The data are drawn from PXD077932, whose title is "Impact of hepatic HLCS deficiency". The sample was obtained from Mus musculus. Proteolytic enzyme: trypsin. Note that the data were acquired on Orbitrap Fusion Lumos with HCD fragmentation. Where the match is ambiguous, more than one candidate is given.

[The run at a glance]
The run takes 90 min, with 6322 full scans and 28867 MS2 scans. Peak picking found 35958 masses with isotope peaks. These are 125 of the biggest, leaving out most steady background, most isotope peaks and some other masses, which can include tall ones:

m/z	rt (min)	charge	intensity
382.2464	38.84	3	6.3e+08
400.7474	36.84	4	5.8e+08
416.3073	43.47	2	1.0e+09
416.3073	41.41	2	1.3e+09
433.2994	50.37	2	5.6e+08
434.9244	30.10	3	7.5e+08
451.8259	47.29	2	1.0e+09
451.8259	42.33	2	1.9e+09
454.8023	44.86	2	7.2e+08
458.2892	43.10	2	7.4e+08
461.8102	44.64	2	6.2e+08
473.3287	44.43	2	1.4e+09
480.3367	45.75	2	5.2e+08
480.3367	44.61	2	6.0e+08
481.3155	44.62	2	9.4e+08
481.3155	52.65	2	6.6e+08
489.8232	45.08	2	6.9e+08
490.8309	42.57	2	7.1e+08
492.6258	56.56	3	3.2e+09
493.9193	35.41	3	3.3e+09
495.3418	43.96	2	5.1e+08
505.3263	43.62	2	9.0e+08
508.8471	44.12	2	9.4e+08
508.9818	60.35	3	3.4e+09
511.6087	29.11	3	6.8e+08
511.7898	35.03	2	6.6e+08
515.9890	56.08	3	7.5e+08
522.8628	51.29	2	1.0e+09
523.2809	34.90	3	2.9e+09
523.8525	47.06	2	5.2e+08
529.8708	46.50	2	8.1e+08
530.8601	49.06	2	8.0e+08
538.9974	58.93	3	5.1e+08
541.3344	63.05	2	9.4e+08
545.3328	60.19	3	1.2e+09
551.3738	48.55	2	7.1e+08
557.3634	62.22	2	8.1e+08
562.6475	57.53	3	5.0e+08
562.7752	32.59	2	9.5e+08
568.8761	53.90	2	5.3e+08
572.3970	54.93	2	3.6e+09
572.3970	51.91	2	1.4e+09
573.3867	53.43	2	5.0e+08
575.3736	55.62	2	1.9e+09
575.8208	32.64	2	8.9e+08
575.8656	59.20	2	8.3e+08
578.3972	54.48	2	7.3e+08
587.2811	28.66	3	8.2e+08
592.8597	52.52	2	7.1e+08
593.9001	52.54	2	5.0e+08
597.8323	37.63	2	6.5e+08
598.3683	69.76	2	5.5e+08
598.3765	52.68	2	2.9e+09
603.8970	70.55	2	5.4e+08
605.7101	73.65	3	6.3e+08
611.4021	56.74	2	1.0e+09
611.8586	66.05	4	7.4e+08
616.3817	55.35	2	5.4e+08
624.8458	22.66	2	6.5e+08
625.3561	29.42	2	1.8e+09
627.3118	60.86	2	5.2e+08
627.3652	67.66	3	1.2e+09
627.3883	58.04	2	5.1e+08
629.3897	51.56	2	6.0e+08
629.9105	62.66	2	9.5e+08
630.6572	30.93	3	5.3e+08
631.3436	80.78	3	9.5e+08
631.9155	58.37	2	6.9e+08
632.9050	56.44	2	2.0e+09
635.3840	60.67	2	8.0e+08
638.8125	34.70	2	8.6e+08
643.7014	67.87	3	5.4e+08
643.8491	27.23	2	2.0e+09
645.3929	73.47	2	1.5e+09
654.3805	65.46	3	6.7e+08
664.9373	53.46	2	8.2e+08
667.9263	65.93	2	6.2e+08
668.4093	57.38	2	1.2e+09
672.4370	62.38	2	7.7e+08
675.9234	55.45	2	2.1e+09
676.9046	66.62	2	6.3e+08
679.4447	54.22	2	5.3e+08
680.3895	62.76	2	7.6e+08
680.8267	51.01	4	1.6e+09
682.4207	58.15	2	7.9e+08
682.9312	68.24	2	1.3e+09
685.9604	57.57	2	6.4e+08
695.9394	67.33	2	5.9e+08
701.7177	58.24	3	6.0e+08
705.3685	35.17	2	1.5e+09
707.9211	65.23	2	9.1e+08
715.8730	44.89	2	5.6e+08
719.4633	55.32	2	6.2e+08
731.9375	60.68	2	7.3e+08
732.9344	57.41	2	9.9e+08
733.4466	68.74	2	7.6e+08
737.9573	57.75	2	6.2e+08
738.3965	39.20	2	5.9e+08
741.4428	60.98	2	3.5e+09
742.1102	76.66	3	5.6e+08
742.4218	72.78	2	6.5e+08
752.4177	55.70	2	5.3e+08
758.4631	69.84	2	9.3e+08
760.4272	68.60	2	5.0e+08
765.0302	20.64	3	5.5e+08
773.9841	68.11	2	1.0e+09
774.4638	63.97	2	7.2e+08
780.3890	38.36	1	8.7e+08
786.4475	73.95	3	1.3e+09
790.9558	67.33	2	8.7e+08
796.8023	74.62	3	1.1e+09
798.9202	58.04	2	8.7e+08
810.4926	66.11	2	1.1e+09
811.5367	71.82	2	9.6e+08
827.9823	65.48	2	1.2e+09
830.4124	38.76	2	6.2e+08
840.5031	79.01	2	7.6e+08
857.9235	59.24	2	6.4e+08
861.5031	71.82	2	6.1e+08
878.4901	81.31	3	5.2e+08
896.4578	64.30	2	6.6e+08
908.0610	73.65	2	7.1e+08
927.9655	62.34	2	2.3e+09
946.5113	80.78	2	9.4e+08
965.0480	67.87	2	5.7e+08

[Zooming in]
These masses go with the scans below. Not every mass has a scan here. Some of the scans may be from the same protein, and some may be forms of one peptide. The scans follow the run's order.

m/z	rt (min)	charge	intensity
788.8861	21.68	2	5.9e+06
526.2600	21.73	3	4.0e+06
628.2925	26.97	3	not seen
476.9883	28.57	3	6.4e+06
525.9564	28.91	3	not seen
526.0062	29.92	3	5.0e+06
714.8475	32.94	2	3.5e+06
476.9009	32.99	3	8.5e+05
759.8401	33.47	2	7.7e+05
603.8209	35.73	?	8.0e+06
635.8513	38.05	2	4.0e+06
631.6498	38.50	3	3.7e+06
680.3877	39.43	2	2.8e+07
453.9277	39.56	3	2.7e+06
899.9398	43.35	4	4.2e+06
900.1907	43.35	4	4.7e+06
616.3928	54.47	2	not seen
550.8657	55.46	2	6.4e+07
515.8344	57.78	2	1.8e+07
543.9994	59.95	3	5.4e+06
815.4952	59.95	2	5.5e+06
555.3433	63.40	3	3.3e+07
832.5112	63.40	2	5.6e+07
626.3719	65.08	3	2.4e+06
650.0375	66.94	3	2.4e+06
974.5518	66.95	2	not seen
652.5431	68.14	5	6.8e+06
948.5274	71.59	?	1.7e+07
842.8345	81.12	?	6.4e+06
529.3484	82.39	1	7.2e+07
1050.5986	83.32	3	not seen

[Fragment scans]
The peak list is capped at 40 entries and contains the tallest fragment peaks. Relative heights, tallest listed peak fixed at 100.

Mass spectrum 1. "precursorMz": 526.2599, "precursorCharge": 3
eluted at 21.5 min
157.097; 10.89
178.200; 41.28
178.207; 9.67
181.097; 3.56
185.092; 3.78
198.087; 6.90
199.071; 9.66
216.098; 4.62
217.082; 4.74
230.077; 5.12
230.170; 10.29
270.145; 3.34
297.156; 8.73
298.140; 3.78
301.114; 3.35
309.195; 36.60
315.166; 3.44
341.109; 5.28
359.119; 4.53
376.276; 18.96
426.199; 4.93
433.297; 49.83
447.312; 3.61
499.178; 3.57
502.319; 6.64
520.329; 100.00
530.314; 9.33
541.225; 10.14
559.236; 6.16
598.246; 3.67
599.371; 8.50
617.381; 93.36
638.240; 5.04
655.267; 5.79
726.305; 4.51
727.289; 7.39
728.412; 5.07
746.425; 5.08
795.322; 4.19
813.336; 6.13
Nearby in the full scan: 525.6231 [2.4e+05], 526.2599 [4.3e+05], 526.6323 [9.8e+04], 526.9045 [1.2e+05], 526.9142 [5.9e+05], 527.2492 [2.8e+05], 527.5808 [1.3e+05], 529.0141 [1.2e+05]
Suggested sequence: QSVEDNASEPSGK[+229.1629]
Reliability: high, 99%
Fragment ions: 157.097 internal-PS-CO, 185.092 internal-PS, 198.087 b2-H2O, 199.071 b2-NH3, 216.098 b2, 217.082 internal-SE, 230.077 internal-DN, 230.170 cleaved tag, 297.156 b3-H2O, 298.140 b3-NH3, 301.114 internal-DNA, 309.195 y4^2+, 315.166 b3, 341.109 internal-EDN-H2O, 359.119 internal-EDN, 376.276 y1, 426.199 b4-H2O, 433.297 y2, 502.319 y3-H2O, 520.329 y3, 541.225 b5-H2O, 559.236 b5, 599.371 y4-H2O, 617.381 y4, 655.267 b6-H2O, 726.305 b7-H2O, 727.289 b7-NH3, 728.412 y5-H2O, 746.425 y5, 813.336 b8-H2O

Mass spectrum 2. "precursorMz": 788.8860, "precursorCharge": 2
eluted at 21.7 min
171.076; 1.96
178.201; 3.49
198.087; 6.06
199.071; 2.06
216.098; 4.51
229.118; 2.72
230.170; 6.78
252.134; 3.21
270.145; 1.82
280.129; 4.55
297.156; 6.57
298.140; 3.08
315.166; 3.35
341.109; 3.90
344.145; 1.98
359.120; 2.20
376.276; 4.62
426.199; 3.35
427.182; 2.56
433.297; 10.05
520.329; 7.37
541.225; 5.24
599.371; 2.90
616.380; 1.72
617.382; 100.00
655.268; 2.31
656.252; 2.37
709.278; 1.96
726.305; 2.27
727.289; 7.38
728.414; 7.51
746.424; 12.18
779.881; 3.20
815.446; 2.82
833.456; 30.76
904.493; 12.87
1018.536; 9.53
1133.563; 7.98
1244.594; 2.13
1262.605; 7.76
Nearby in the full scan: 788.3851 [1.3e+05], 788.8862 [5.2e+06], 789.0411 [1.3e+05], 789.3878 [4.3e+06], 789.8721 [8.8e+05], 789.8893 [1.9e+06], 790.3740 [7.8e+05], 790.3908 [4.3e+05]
Same neutral mass as scan 1, in a different charge state and at about the same time. The peaks in common include scan 1's b2, b3, y1, y2, y3, y4 and y5.
Suggested sequence: QSVEDNASEPSGK[+229.1629]
Reliability: high, 99%
Fragment ions: 198.087 b2-H2O, 199.071 b2-NH3, 216.098 b2, 229.118 internal-VE, 230.170 cleaved tag, 297.156 b3-H2O, 298.140 b3-NH3, 315.166 b3, 341.109 internal-EDN-H2O, 344.145 internal-VED, 359.120 internal-EDN, 376.276 y1, 426.199 b4-H2O, 427.182 b4-NH3, 433.297 y2, 520.329 y3, 541.225 b5-H2O, 599.371 y4-H2O, 617.382 y4, 655.268 b6-H2O, 656.252 b6-NH3, 726.305 b7-H2O, 727.289 b7-NH3, 728.414 y5-H2O, 746.424 y5, 779.881 precursor-H2O^2+, 815.446 y6-H2O, 833.456 y6, 904.493 y7, 1018.536 y8, 1133.563 y9, 1244.594 y10-H2O, 1262.605 y10

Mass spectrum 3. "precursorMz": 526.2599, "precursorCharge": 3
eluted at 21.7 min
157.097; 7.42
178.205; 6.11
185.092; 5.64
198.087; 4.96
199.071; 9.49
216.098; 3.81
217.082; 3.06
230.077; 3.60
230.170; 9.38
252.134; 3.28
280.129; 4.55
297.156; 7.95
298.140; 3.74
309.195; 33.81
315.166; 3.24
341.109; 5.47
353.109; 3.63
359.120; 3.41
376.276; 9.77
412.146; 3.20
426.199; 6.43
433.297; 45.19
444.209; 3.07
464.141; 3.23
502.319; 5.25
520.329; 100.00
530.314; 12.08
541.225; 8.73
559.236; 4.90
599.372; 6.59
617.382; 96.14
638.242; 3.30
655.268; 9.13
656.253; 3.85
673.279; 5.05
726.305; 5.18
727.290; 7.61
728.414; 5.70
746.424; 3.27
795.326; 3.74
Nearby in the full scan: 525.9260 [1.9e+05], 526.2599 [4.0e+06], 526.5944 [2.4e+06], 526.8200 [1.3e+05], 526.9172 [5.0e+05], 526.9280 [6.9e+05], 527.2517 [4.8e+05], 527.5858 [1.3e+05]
The same precursor as scan 1 and at about the same time. Recurring here: scan 1's b3, b5, y1, y2, y3, y4, y4^2+ and y5.
Suggested sequence: QSVEDNASEPSGK[+229.1629]
Reliability: high, 99%
Fragment ions: 157.097 internal-PS-CO, 185.092 internal-PS, 198.087 b2-H2O, 199.071 b2-NH3, 216.098 b2, 217.082 internal-SE, 230.077 internal-DN, 230.170 cleaved tag, 297.156 b3-H2O, 298.140 b3-NH3, 309.195 y4^2+, 315.166 b3, 341.109 internal-EDN-H2O, 359.120 internal-EDN, 376.276 y1, 426.199 b4-H2O, 433.297 y2, 444.209 b4, 502.319 y3-H2O, 520.329 y3, 541.225 b5-H2O, 559.236 b5, 599.372 y4-H2O, 617.382 y4, 655.268 b6-H2O, 656.253 b6-NH3, 673.279 b6, 726.305 b7-H2O, 727.290 b7-NH3, 728.414 y5-H2O, 746.424 y5

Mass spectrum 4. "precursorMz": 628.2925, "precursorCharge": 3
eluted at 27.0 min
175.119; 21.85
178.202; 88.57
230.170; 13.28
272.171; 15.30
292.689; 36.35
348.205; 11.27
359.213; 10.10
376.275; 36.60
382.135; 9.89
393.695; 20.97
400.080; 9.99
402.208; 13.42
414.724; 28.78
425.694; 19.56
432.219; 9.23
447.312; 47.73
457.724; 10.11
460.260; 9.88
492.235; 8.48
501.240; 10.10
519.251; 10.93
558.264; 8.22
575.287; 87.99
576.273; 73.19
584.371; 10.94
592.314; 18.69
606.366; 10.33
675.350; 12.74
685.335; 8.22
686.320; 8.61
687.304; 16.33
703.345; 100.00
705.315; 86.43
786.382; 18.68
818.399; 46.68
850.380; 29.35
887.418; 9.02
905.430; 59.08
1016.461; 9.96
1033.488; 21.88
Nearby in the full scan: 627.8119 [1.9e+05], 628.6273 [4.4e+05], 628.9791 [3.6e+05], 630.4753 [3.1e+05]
Suggested sequence: [+229.1629]-ETDQM[+15.9949]QSLEGSGAER
Reliability: high, 99%
Fragment ions: 175.119 y1, 230.170 cleaved tag, 359.213 b1, 432.219 y4, 460.260 b2, 501.240 y5-H2O, 519.251 y5, 558.264 y6-H2O, 575.287 b3, 576.273 y6, 675.350 a4, 685.335 b4-H2O, 686.320 b4-NH3, 687.304 y7-H2O, 703.345 b4, 705.315 y7, 786.382 b5-CH4SO, 818.399 y8, 850.380 b5, 887.418 y9-H2O, 905.430 y9, 1016.461 y10-NH3, 1033.488 y10

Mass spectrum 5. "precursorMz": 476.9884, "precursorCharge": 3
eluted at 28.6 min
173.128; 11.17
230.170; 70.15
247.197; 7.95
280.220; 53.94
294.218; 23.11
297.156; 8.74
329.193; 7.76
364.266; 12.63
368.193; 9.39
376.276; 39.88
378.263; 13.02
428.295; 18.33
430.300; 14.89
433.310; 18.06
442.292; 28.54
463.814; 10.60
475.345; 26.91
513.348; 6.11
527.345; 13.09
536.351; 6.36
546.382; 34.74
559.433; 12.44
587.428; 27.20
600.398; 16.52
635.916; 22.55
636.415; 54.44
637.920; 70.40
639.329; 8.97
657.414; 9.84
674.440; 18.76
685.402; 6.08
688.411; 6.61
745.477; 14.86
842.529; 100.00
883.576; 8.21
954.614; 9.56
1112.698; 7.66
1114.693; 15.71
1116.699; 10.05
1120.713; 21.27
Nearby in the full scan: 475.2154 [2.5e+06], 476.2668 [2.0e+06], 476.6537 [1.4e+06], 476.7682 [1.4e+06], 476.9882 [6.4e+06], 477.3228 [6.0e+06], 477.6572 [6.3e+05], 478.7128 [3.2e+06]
Suggested sequence: [+229.1629]-K[+229.1629]PAQAVK[+229.1629]
Reliability: high, 99%
Fragment ions: 230.170 cleaved tag, 294.218 b1^2+, 297.156 internal-PAQ, 368.193 internal-PAQA, 376.276 y1, 378.263 b3^2+, 442.292 b4^2+, 475.345 y2, 527.345 b6^2+, 546.382 y3, 559.433 a1, 587.428 b1, 657.414 y4-NH3, 674.440 y4, 745.477 y5, 842.529 y6, 883.576 b4, 954.614 b5

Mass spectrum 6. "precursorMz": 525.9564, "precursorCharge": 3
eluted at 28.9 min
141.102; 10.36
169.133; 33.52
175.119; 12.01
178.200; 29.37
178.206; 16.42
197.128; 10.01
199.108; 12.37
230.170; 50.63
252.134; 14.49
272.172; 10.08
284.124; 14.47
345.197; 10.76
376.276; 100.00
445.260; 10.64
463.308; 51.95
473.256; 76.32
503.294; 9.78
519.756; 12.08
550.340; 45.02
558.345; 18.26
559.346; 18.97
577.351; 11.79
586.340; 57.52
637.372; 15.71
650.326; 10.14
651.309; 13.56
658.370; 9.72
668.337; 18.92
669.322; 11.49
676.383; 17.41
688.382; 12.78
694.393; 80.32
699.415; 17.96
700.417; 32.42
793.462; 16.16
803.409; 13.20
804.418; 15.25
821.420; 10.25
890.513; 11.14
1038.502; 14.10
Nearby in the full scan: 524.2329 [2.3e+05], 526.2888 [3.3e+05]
Suggested sequence: QTLQNTPVGSSSK[+229.1629]
Reliability: high, 99%
Fragment ions: 230.170 cleaved tag, 376.276 y1, 463.308 y2, 550.340 y3, 637.372 y4, 668.337 b6-H2O, 669.322 b6-NH3, 676.383 y5-H2O, 694.393 y5, 793.462 y6, 890.513 y7

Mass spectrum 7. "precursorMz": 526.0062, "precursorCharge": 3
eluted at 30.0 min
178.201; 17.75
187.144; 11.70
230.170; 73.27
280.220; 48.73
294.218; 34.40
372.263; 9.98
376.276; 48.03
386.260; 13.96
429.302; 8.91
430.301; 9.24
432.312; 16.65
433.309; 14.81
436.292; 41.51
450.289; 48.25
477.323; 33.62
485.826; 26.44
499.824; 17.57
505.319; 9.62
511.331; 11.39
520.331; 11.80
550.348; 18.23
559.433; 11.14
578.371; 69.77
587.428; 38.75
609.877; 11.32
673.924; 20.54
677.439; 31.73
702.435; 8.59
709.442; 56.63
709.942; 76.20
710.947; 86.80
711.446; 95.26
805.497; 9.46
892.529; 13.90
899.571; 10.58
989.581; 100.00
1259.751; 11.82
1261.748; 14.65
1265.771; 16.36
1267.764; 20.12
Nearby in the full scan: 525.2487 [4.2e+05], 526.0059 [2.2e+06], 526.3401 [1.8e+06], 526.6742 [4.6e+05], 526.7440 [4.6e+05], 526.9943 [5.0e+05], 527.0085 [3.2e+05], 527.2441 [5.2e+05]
Suggested sequence: [+229.1629]-K[+229.1629]PSQVTTK[+229.1629]
Reliability: high, 99%
Fragment ions: 230.170 cleaved tag, 294.218 b1^2+, 376.276 y1, 386.260 b3^2+, 450.289 b4^2+, 477.323 y2, 499.824 b5^2+, 520.331 precursor-NH3^3+, 550.348 b6^2+, 559.433 a1, 578.371 y3, 587.428 b1, 677.439 y4, 805.497 y5, 892.529 y6, 899.571 b4, 989.581 y7

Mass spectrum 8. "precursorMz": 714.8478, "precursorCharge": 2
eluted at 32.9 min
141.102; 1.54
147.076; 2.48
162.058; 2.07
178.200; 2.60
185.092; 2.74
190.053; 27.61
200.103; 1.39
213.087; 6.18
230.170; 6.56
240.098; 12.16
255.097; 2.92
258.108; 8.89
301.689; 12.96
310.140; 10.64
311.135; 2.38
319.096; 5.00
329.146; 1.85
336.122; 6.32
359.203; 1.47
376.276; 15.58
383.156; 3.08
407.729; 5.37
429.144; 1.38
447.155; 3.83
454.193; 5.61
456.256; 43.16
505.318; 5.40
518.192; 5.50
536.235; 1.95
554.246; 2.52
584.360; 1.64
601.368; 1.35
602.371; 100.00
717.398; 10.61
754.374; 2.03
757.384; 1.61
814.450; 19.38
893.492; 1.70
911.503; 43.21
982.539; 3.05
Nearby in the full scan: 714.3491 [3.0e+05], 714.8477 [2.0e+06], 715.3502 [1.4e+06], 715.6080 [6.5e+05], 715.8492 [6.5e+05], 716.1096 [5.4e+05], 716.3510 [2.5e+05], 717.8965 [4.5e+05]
Suggested sequence: [+42.0106]-M[+15.9949]EQAPPDPEK[+229.1629]
Reliability: high, 99%
Fragment ions: 162.058 a1, 185.092 internal-PD-CO, 190.053 b1, 200.103 internal-QA, 213.087 internal-PD, 230.170 cleaved tag, 240.098 internal-EQ-H2O, 255.097 b2-CH4SO, 258.108 internal-EQ, 310.140 internal-PPD, 311.135 internal-EQA-H2O, 319.096 b2, 329.146 internal-EQA, 376.276 y1, 383.156 b3-CH4SO, 407.729 y5^2+, 429.144 b3-H2O, 447.155 b3, 454.193 b4-CH4SO, 456.256 y6^2+, 505.318 y2, 518.192 b4, 536.235 internal-PPDPE, 584.360 y3-H2O, 602.371 y3, 717.398 y4, 814.450 y5, 893.492 y6-H2O, 911.503 y6, 982.539 y7

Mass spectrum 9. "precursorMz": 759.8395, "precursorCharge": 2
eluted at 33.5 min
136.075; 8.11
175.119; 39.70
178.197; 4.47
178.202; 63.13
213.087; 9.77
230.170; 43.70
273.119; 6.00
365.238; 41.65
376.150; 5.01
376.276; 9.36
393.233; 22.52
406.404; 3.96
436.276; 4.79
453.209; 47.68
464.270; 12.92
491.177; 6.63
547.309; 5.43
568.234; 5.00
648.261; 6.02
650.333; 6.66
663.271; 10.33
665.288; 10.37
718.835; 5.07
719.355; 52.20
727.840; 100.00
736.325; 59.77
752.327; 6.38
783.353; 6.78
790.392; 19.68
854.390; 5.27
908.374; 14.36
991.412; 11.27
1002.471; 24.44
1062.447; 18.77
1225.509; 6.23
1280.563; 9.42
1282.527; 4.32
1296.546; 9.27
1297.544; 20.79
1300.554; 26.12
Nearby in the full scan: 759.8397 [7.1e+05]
Suggested sequence: [+229.1629]-YAM[+15.9949]GDAPDYDR
Reliability: high, 99%
Fragment ions: 136.075 immonium Y, 175.119 y1, 230.170 cleaved tag, 273.119 y2-NH3, 365.238 a1, 376.150 internal-PDY, 393.233 b1, 436.276 a2, 453.209 y3, 464.270 b2, 491.177 internal-PDYD, 547.309 b3-CH4SO, 568.234 y4, 648.261 y5-NH3, 665.288 y5, 719.355 b5-CH4SO, 727.840 precursor-CH4SO^2+, 736.325 y6, 783.353 b5, 790.392 b6-CH4SO, 854.390 b6, 908.374 y8, 991.412 y9-CH4SO, 1002.471 b8-CH4SO, 1062.447 y10-CH4SO, 1280.563 b10-CH4SO

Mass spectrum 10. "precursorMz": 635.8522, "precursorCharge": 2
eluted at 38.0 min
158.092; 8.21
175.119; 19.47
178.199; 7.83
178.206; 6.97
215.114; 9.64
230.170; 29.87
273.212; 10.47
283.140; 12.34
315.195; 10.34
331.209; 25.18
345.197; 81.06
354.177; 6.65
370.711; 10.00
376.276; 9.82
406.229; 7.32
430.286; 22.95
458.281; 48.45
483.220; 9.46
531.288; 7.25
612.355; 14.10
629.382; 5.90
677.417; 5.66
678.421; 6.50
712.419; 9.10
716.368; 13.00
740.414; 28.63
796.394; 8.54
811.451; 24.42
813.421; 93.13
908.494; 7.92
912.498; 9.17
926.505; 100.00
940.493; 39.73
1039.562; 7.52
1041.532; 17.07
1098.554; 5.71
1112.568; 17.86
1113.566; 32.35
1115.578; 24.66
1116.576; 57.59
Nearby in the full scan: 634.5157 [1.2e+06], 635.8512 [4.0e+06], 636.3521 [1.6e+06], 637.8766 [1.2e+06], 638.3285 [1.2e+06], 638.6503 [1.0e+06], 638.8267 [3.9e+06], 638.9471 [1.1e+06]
Suggested sequence: [+229.1629]-DLPGQAEVGR
Reliability: high, 99%
Fragment ions: 158.092 y1-NH3, 175.119 y1, 215.114 y2-NH3, 230.170 cleaved tag, 283.140 internal-PGQ, 331.209 y3, 345.197 b1, 354.177 internal-PGQA, 430.286 a2, 458.281 b2, 483.220 internal-PGQAE, 531.288 y5, 612.355 b4, 712.419 a5, 716.368 y7, 740.414 b5, 796.394 y8-NH3, 811.451 b6, 813.421 y8, 908.494 y9-H2O, 912.498 a7, 926.505 y9, 940.493 b7, 1039.562 b8

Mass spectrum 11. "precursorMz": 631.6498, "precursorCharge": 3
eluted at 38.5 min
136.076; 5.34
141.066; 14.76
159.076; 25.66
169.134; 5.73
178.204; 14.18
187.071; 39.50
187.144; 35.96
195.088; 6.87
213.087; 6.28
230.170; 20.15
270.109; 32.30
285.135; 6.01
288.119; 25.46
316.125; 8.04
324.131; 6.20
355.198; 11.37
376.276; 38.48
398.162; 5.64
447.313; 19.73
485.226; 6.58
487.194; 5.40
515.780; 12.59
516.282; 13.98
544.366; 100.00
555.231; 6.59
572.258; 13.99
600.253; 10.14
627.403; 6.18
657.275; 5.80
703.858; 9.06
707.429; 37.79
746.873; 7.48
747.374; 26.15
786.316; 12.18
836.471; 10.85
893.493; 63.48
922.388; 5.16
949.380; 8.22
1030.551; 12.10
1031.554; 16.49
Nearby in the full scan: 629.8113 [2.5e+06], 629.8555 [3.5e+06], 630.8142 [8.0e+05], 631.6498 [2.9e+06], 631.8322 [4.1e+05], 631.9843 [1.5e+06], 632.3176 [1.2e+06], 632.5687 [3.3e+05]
Suggested sequence: GETISGGNFHGEYPAK[+229.1629]
Reliability: high, 99%
Fragment ions: 136.076 immonium Y, 159.076 a2, 187.071 b2, 195.088 internal-HG, 230.170 cleaved tag, 270.109 b3-H2O, 285.135 internal-FH, 288.119 b3, 316.125 internal-SGGN, 324.131 internal-HGE, 376.276 y1, 447.313 y2, 487.194 internal-HGEY, 515.780 y7^2+, 516.282 y7^2+ iso1, 544.366 y3, 707.429 y4, 746.873 y12^2+, 836.471 y5, 893.493 y6, 1030.551 y7

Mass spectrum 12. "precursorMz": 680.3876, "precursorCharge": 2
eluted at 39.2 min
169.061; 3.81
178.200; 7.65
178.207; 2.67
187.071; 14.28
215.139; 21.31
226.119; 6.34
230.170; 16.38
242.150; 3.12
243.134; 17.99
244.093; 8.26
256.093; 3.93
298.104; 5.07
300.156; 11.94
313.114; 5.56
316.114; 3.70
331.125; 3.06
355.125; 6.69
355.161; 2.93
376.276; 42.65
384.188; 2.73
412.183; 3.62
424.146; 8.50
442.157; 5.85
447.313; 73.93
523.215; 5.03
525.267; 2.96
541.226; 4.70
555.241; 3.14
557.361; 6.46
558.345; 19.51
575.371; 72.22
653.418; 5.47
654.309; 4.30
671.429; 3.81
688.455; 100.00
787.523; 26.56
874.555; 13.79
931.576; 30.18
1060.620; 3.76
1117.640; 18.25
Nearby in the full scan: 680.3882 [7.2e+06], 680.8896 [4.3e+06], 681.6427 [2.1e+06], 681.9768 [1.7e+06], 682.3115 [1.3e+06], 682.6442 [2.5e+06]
Suggested sequence: IEGEGSVLQAK[+229.1629]
Reliability: high, 99%
Fragment ions: 169.061 internal-EG-H2O, 187.071 internal-EG, 215.139 a2, 230.170 cleaved tag, 242.150 internal-LQ, 243.134 b2, 244.093 internal-GEG, 298.104 internal-EGE-H2O, 300.156 b3, 316.114 internal-EGE, 331.125 internal-GEGS, 376.276 y1, 447.313 y2, 555.241 b6-H2O, 557.361 y3-H2O, 558.345 y3-NH3, 575.371 y3, 654.309 b7-H2O, 671.429 y4-NH3, 688.455 y4, 787.523 y5, 874.555 y6, 931.576 y7, 1060.620 y8, 1117.640 y9

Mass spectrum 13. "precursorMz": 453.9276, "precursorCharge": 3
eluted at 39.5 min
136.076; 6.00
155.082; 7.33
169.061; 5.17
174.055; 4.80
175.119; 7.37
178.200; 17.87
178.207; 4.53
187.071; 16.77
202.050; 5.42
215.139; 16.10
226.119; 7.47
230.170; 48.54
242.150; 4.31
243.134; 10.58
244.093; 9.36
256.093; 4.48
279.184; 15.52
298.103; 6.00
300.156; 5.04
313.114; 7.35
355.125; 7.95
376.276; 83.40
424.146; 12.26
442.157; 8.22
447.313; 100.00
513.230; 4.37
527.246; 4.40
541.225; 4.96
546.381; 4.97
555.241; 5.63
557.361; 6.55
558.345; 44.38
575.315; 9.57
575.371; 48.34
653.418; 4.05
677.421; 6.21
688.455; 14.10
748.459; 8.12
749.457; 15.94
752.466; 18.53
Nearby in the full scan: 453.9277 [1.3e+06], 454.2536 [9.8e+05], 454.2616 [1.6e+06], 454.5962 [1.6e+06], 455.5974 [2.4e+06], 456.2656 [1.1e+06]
The same neutral mass as scan 12, at another charge and at about the same time. Shared peaks include that scan's b2, b3, y1, y2, y3 and y4.
Suggested sequence: IEGEGSVLQAK[+229.1629]
Reliability: high, 99%
Fragment ions: 169.061 internal-EG-H2O, 187.071 internal-EG, 215.139 a2, 230.170 cleaved tag, 242.150 internal-LQ, 243.134 b2, 244.093 internal-GEG, 300.156 b3, 376.276 y1, 447.313 y2, 555.241 b6-H2O, 557.361 y3-H2O, 558.345 y3-NH3, 575.371 y3, 688.455 y4

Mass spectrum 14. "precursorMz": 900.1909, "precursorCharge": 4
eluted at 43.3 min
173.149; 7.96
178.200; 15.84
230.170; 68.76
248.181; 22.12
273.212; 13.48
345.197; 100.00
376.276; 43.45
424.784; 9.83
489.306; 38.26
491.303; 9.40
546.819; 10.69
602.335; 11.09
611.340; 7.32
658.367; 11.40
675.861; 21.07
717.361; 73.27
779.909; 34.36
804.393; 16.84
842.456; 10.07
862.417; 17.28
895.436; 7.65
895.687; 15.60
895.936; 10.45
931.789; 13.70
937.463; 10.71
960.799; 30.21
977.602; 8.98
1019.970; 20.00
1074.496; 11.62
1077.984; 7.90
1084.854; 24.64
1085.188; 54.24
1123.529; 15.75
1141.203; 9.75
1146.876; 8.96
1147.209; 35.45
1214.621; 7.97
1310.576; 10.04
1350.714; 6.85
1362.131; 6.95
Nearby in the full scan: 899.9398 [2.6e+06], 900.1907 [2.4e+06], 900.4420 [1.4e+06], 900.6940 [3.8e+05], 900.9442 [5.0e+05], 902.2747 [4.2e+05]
Suggested sequence: [+229.1629]-N[+0.9840]GSLDSPGK[+229.1629]QDAEDEEDEEDEK[+229.1629]DK[+229.1629] at M+1
Reliability: fairly high, 90%
Fragment ions: 230.170 cleaved tag, 345.197 b1, 376.276 y1, 424.784 y3^2+, 489.306 y4^2+, 491.303 y2, 546.819 y5^2+, 602.335 b4, 611.340 y6^2+, 658.367 b9^2+, 675.861 y7^2+, 717.361 b5, 779.909 b11^2+, 804.393 b6, 862.417 y10^2+, 895.436 precursor-H2O^4+, 895.687 precursor-NH3^4+, 895.936 precursor-NH3^4+ iso1, 931.789 y18^3+, 937.463 b14^2+, 960.799 y19^3+, 977.602 y4, 1019.970 y13^2+, 1074.496 b23^3+, 1084.854 y23^3+, 1085.188 y23^3+ iso1, 1310.576 b20^2+, 1350.714 y7

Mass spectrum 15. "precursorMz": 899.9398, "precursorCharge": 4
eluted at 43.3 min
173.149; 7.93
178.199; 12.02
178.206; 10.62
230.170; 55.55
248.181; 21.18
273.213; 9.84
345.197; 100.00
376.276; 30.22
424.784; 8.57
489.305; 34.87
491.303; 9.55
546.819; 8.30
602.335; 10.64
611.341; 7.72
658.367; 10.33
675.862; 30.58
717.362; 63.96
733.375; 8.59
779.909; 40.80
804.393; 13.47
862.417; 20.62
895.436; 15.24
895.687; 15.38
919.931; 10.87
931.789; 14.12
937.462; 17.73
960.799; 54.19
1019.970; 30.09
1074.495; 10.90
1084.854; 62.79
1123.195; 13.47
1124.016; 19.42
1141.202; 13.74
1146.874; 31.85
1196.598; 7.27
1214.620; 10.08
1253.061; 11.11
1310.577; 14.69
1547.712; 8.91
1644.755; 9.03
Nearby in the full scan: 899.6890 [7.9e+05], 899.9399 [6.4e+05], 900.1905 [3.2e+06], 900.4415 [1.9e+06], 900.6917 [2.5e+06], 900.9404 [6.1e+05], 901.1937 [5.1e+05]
Suggested sequence: [+229.1629]-N[+0.9840]GSLDSPGK[+229.1629]QDAEDEEDEEDEK[+229.1629]DK[+229.1629]
Reliability: high, 99%
Fragment ions: 230.170 cleaved tag, 345.197 b1, 376.276 y1, 424.784 y3^2+, 489.305 y4^2+, 491.303 y2, 546.819 y5^2+, 602.335 b4, 611.341 y6^2+, 658.367 b9^2+, 675.862 y7^2+, 717.362 b5, 733.375 y8^2+, 779.909 b11^2+, 804.393 b6, 862.417 y10^2+, 895.436 precursor-H2O^4+, 895.687 precursor-NH3^4+, 919.931 y11^2+, 931.789 y18^3+, 937.462 b14^2+, 960.799 y19^3+, 1019.970 y13^2+, 1074.495 b23^3+, 1084.854 y23^3+, 1124.016 b17^2+, 1253.061 b19^2+, 1310.577 b20^2+

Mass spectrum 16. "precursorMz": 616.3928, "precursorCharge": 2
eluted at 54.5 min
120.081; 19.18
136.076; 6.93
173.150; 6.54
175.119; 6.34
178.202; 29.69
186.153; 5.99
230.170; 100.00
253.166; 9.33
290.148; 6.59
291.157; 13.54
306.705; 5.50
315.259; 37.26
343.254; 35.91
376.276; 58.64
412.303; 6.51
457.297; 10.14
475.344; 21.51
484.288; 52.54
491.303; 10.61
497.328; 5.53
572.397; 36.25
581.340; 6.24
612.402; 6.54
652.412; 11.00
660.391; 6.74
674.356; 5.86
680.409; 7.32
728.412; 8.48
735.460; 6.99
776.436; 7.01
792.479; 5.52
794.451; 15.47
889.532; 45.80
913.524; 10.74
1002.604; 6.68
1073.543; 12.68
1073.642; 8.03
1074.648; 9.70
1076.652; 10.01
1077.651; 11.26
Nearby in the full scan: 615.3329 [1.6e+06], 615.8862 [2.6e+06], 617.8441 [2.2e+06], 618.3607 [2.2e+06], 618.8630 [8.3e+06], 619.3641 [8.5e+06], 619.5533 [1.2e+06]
Suggested sequence: [+229.1629]-LPGYPVK[+229.1629]
Reliability: fairly high, 95%
Fragment ions: 136.076 immonium Y, 230.170 cleaved tag, 315.259 a1, 343.254 b1, 376.276 y1, 475.344 y2, 497.328 b3, 572.397 y3, 660.391 b4, 735.460 y4, 792.479 y5, 889.532 y6

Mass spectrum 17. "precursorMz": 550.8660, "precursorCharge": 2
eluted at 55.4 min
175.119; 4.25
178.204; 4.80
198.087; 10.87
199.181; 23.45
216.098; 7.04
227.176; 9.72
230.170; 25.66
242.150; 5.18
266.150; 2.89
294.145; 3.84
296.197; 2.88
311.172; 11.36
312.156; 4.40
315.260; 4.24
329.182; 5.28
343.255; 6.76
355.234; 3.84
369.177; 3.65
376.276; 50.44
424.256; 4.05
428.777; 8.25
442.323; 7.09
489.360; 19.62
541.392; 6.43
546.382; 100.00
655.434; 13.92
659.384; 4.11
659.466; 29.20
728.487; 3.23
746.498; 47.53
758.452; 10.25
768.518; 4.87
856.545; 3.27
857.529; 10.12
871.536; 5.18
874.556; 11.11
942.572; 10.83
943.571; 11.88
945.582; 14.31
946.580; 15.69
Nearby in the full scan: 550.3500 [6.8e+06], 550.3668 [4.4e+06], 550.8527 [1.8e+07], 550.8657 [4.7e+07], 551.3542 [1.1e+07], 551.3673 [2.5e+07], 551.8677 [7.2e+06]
Suggested sequence: LLQSLGLK[+229.1629]
Reliability: high, 99%
Fragment ions: 198.087 internal-QS-H2O, 199.181 a2, 216.098 internal-QS, 227.176 b2, 230.170 cleaved tag, 242.150 internal-LQ, 311.172 internal-LQS-H2O, 329.182 internal-LQS, 355.234 b3, 376.276 y1, 424.256 b4-H2O, 428.777 y6-H2O^2+, 489.360 y2, 546.382 y3, 659.466 y4, 728.487 y5-H2O, 746.498 y5, 856.545 y6-H2O, 857.529 y6-NH3, 874.556 y6

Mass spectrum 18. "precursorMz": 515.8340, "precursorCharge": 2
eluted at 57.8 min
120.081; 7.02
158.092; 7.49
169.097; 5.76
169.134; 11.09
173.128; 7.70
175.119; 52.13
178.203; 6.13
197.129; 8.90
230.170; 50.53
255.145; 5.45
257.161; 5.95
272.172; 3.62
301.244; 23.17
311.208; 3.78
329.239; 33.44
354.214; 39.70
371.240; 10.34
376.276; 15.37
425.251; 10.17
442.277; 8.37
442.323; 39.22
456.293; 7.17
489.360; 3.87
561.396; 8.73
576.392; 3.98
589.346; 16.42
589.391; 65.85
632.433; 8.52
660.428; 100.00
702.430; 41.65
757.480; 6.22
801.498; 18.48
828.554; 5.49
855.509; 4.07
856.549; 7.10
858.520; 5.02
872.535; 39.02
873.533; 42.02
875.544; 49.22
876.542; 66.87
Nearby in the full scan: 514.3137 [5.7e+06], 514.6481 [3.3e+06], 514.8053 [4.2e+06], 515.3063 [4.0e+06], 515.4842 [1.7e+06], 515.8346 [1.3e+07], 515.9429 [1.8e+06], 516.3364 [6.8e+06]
Suggested sequence: [+229.1629]-VLFAPVR
Reliability: high, 99%
Fragment ions: 120.081 immonium F, 158.092 y1-NH3, 169.097 internal-AP, 169.134 internal-PV-CO, 175.119 y1, 197.129 internal-PV, 230.170 cleaved tag, 257.161 y2-NH3, 301.244 a1, 329.239 b1, 354.214 y3-NH3, 371.240 y3, 425.251 y4-NH3, 442.277 y4, 442.323 b2, 561.396 a3, 589.346 y5, 589.391 b3, 632.433 a4, 660.428 b4, 702.430 y6, 757.480 b5, 828.554 a6, 856.549 b6

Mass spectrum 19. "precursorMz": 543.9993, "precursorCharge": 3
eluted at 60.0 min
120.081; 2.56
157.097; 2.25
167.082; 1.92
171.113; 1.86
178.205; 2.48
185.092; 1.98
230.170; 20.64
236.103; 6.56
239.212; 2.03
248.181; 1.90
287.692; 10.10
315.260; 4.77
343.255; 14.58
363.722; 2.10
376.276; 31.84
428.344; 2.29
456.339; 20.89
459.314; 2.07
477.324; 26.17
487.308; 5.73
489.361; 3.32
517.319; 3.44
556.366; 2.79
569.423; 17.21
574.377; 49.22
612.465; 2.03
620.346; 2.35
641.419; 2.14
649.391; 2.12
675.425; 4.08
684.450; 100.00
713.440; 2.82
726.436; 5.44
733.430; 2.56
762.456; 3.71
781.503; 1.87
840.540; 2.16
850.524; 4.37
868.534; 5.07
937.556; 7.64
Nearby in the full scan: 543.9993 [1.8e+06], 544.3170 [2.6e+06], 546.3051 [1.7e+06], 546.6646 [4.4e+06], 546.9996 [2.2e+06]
Suggested sequence: [+229.1629]-LLLDPSSTPTK[+229.1629]
Reliability: high, 99%
Fragment ions: 157.097 internal-PS-CO, 167.082 internal-PS-H2O, 185.092 internal-PS, 230.170 cleaved tag, 287.692 y3^2+, 315.260 a1, 343.255 b1, 376.276 y1, 428.344 a2, 456.339 b2, 459.314 y2-H2O, 477.324 y2, 556.366 y3-H2O, 569.423 b3, 574.377 y3, 675.425 y4, 684.450 b4, 762.456 y5, 781.503 b5, 840.540 a6, 850.524 b6-H2O, 868.534 b6, 937.556 b7-H2O

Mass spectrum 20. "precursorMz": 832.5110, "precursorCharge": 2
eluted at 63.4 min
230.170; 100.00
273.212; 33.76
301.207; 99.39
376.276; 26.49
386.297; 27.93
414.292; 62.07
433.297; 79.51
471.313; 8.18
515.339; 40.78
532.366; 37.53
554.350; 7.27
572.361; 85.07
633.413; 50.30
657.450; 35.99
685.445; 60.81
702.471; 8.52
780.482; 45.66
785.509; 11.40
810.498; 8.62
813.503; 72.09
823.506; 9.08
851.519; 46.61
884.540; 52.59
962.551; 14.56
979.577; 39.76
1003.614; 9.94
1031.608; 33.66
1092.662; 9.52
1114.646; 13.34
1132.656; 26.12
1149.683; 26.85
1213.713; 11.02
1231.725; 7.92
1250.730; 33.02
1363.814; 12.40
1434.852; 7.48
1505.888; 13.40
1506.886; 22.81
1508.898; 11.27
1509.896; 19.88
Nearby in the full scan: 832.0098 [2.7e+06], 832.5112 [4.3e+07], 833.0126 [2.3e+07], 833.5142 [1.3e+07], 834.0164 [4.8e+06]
Suggested sequence: [+229.1629]-AITGIQAFTVGK[+229.1629]
Reliability: high, 99%
Fragment ions: 230.170 cleaved tag, 273.212 a1, 301.207 b1, 376.276 y1, 386.297 a2, 414.292 b2, 433.297 y2, 515.339 b3, 532.366 y3, 554.350 b4-H2O, 572.361 b4, 633.413 y4, 657.450 a5, 685.445 b5, 780.482 y5, 785.509 a6, 813.503 b6, 823.506 precursor-H2O^2+, 851.519 y6, 884.540 b7, 962.551 y7-NH3, 979.577 y7, 1003.614 a8, 1031.608 b8, 1092.662 y8, 1114.646 b9-H2O, 1132.656 b9, 1149.683 y9, 1213.713 b10-H2O, 1231.725 b10, 1250.730 y10, 1363.814 y11

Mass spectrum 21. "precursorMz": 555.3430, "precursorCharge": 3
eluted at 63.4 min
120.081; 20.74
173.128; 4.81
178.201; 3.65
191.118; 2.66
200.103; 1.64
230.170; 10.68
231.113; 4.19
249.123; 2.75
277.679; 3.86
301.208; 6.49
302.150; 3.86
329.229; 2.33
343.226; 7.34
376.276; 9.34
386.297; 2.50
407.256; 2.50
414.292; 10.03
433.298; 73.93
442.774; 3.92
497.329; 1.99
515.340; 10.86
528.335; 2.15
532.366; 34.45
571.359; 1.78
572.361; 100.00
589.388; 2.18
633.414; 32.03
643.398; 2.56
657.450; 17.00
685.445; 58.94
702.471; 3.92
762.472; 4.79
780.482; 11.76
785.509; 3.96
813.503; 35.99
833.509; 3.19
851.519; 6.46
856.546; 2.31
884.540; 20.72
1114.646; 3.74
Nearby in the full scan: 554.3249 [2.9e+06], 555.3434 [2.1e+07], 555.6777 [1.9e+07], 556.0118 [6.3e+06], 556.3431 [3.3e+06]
The same neutral mass as scan 20, in a different charge state and at about the same time. Shared peaks include that scan's b6, b7, y1, y2, y3, y4, y5 and y6.
Suggested sequence: [+229.1629]-AITGIQAFTVGK[+229.1629]
Reliability: high, 99%
Fragment ions: 120.081 immonium F, 200.103 internal-QA, 230.170 cleaved tag, 231.113 internal-FT-H2O, 249.123 internal-FT, 301.208 b1, 376.276 y1, 386.297 a2, 414.292 b2, 433.298 y2, 497.329 b3-H2O, 515.340 b3, 532.366 y3, 572.361 b4, 633.414 y4, 657.450 a5, 685.445 b5, 762.472 y5-H2O, 780.482 y5, 785.509 a6, 813.503 b6, 833.509 y6-H2O, 851.519 y6, 856.546 a7, 884.540 b7, 1114.646 b9-H2O

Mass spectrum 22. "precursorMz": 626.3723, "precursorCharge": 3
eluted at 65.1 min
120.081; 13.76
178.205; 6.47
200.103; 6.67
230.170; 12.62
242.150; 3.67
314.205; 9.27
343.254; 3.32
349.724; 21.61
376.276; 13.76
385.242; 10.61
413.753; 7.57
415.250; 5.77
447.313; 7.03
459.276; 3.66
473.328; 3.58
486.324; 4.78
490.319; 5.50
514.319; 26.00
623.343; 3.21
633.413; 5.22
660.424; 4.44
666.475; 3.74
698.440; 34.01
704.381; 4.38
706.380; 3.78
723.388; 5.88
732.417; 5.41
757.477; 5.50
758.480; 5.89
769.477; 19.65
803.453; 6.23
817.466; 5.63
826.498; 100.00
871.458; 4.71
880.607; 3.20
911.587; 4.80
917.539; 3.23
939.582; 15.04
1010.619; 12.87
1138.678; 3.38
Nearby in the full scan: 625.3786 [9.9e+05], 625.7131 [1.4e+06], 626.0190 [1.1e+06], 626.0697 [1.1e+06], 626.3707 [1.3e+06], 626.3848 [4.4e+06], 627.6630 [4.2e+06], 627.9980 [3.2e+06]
Suggested sequence: [+229.1629]-IIM[+15.9949]EAIQQASVAK[+229.1629] at M+1
Reliability: fairly high, 90%
Fragment ions: 230.170 cleaved tag, 343.254 b1, 376.276 y1, 447.313 y2, 633.413 y4, 732.417 b4, 803.453 b5

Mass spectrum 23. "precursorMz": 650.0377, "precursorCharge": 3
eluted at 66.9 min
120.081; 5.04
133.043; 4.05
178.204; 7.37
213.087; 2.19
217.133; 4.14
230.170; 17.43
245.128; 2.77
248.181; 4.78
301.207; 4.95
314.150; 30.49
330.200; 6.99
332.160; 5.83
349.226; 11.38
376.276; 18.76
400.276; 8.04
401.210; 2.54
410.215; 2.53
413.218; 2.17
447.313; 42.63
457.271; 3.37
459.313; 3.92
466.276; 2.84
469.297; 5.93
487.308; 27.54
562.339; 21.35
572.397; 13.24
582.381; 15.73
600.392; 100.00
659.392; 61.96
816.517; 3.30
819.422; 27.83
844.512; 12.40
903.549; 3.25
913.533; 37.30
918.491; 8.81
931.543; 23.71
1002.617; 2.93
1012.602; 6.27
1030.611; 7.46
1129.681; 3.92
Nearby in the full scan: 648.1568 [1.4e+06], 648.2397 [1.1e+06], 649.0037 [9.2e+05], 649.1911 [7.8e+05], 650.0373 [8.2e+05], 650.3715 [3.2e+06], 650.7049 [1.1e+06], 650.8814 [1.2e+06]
Suggested sequence: [+229.1629]-AVSLPFSVVC[+57.0215]PDAK[+229.1629]
Reliability: high, 99%
Fragment ions: 120.081 immonium F, 133.043 immonium C(cam), 213.087 internal-PD, 217.133 internal-PF-CO, 230.170 cleaved tag, 245.128 internal-PF, 301.207 b1, 314.150 internal-PFS-H2O, 330.200 y4^2+, 332.160 internal-PFS, 376.276 y1, 400.276 b2, 401.210 y5-H2O^2+, 410.215 y5^2+, 447.313 y2, 459.313 a3, 469.297 b3-H2O, 487.308 b3, 562.339 y3, 572.397 a4, 582.381 b4-H2O, 600.392 b4, 659.392 y4, 816.517 a6, 819.422 y5, 844.512 b6, 903.549 a7, 913.533 b7-H2O, 918.491 y6, 931.543 b7, 1002.617 a8, 1012.602 b8-H2O, 1030.611 b8, 1129.681 b9

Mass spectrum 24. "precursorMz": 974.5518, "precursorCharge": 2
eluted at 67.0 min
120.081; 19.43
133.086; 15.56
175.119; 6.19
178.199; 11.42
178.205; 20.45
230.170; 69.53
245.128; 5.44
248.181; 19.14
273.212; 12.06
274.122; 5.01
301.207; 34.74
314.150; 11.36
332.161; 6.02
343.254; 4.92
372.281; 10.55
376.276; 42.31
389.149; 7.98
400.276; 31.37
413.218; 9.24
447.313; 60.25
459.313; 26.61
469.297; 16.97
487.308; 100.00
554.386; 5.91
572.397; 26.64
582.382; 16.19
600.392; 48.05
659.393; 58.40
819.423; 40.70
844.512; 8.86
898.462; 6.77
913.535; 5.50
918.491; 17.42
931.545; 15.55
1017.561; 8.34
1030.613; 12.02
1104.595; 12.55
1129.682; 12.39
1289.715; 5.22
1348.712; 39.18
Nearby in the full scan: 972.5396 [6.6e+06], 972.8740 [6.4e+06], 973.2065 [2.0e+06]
The same neutral mass as scan 23, at another charge and at about the same time. Shared peaks include scan 23's b7, b8, b9, y1, y2, y4, y5 and y6.
Suggested sequence: [+229.1629]-AVSLPFSVVC[+57.0215]PDAK[+229.1629]
Reliability: high, 99%
Fragment ions: 120.081 immonium F, 230.170 cleaved tag, 245.128 internal-PF, 273.212 a1, 301.207 b1, 314.150 internal-PFS-H2O, 332.161 internal-PFS, 372.281 a2, 376.276 y1, 400.276 b2, 447.313 y2, 459.313 a3, 469.297 b3-H2O, 487.308 b3, 572.397 a4, 582.382 b4-H2O, 600.392 b4, 659.393 y4, 819.423 y5, 844.512 b6, 913.535 b7-H2O, 918.491 y6, 931.545 b7, 1017.561 y7, 1030.613 b8, 1104.595 y8, 1129.682 b9, 1289.715 b10, 1348.712 y10

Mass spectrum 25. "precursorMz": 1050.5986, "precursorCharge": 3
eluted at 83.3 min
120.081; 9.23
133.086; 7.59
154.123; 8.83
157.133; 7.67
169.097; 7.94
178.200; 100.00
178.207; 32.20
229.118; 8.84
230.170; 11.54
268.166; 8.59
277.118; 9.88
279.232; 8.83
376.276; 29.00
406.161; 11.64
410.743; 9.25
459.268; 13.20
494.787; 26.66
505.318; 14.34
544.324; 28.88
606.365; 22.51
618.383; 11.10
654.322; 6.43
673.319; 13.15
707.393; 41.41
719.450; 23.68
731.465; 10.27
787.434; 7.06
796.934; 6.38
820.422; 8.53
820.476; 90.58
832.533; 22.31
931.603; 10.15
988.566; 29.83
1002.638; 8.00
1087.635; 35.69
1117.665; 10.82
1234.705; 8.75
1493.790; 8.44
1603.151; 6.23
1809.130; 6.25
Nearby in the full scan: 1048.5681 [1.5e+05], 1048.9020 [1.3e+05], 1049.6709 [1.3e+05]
Suggested sequence: [+229.1629]-SVGAYLPAVFEEVLDLVDAVILTEK[+229.1629] at M+1
Reliability: high, 99%
Fragment ions: 120.081 immonium F, 169.097 internal-PA, 229.118 internal-EV, 230.170 cleaved tag, 268.166 internal-PAV, 277.118 internal-FE, 376.276 y1, 406.161 internal-FEE, 505.318 y2, 544.324 b4, 606.365 y3, 673.319 internal-PAVFEE, 707.393 b5, 719.450 y4, 820.476 b6, 832.533 y5, 931.603 y6, 988.566 b8, 1002.638 y7, 1087.635 b9, 1117.665 y8, 1234.705 b10

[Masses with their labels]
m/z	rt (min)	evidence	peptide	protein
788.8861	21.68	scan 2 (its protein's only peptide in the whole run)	QSVEDNASEPSGK[+229.1629]	Mocs2 (rests on one peptide)
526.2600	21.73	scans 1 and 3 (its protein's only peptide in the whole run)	QSVEDNASEPSGK[+229.1629]	Mocs2 (rests on one peptide)
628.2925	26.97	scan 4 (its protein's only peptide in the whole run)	[+229.1629]-ETDQM[+15.9949]QSLEGSGAER	Cdadc1 (rests on one peptide)
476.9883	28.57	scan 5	[+229.1629]-K[+229.1629]PAQAVK[+229.1629]	Sec16a
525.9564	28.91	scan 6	QTLQNTPVGSSSK[+229.1629]	Sec16a
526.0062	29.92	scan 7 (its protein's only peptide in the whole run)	[+229.1629]-K[+229.1629]PSQVTTK[+229.1629]	Gatb (rests on one peptide)
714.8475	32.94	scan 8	[+42.0106]-M[+15.9949]EQAPPDPEK[+229.1629]	Snx4
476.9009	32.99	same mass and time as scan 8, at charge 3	[+42.0106]-M[+15.9949]EQAPPDPEK[+229.1629]	Snx4
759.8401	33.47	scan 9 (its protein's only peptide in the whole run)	[+229.1629]-YAM[+15.9949]GDAPDYDR	Gstm6 (rests on one peptide)
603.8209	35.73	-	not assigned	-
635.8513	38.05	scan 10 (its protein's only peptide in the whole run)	[+229.1629]-DLPGQAEVGR	Tnks1bp1 (rests on one peptide)
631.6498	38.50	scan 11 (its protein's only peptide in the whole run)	GETISGGNFHGEYPAK[+229.1629]	Hal (rests on one peptide)
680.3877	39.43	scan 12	IEGEGSVLQAK[+229.1629]	Mvp
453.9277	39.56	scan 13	IEGEGSVLQAK[+229.1629]	Mvp
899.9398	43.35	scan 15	[+229.1629]-N[+0.9840]GSLDSPGK[+229.1629]QDAEDEEDEEDEK[+229.1629]DK[+229.1629]	Nudc
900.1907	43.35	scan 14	[+229.1629]-N[+0.9840]GSLDSPGK[+229.1629]QDAEDEEDEEDEK[+229.1629]DK[+229.1629] at M+1	Nudc
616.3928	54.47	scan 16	[+229.1629]-LPGYPVK[+229.1629]	Grn
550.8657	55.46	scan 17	LLQSLGLK[+229.1629]	Mvp
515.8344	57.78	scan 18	[+229.1629]-VLFAPVR	Mvp
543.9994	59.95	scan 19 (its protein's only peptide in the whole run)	[+229.1629]-LLLDPSSTPTK[+229.1629]	Lamtor1 (rests on one peptide)
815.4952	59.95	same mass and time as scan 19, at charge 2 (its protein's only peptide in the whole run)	[+229.1629]-LLLDPSSTPTK[+229.1629]	Lamtor1 (rests on one peptide)
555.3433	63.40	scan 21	[+229.1629]-AITGIQAFTVGK[+229.1629]	Gcdh
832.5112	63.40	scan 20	[+229.1629]-AITGIQAFTVGK[+229.1629]	Gcdh
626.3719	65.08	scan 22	[+229.1629]-IIM[+15.9949]EAIQQASVAK[+229.1629] at M+1	Pnpt1
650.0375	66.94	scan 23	[+229.1629]-AVSLPFSVVC[+57.0215]PDAK[+229.1629]	Grn
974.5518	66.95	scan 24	[+229.1629]-AVSLPFSVVC[+57.0215]PDAK[+229.1629]	Grn
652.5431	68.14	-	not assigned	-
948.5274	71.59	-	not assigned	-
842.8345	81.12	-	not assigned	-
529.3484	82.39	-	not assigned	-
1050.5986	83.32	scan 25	[+229.1629]-SVGAYLPAVFEEVLDLVDAVILTEK[+229.1629] at M+1	Mvp

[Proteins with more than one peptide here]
- Scans 5 and 6: 2 peptides of Protein transport protein Sec16A (Sec16a, E9QAT4). These scans cover residues 59-71 and 2110-2116 of its 2357 residues.
- Scans 12, 13, 17, 18 and 25: 4 peptides of Major vault protein (Mvp, Q9EQK5). These scans cover residues 43-49, 200-224, 735-745 and 821-828 of its 861 residues.
- Scans 16, 23 and 24: 2 peptides of Progranulin (Grn, P28798). These scans cover residues 198-211 and 272-278 of its 589 residues.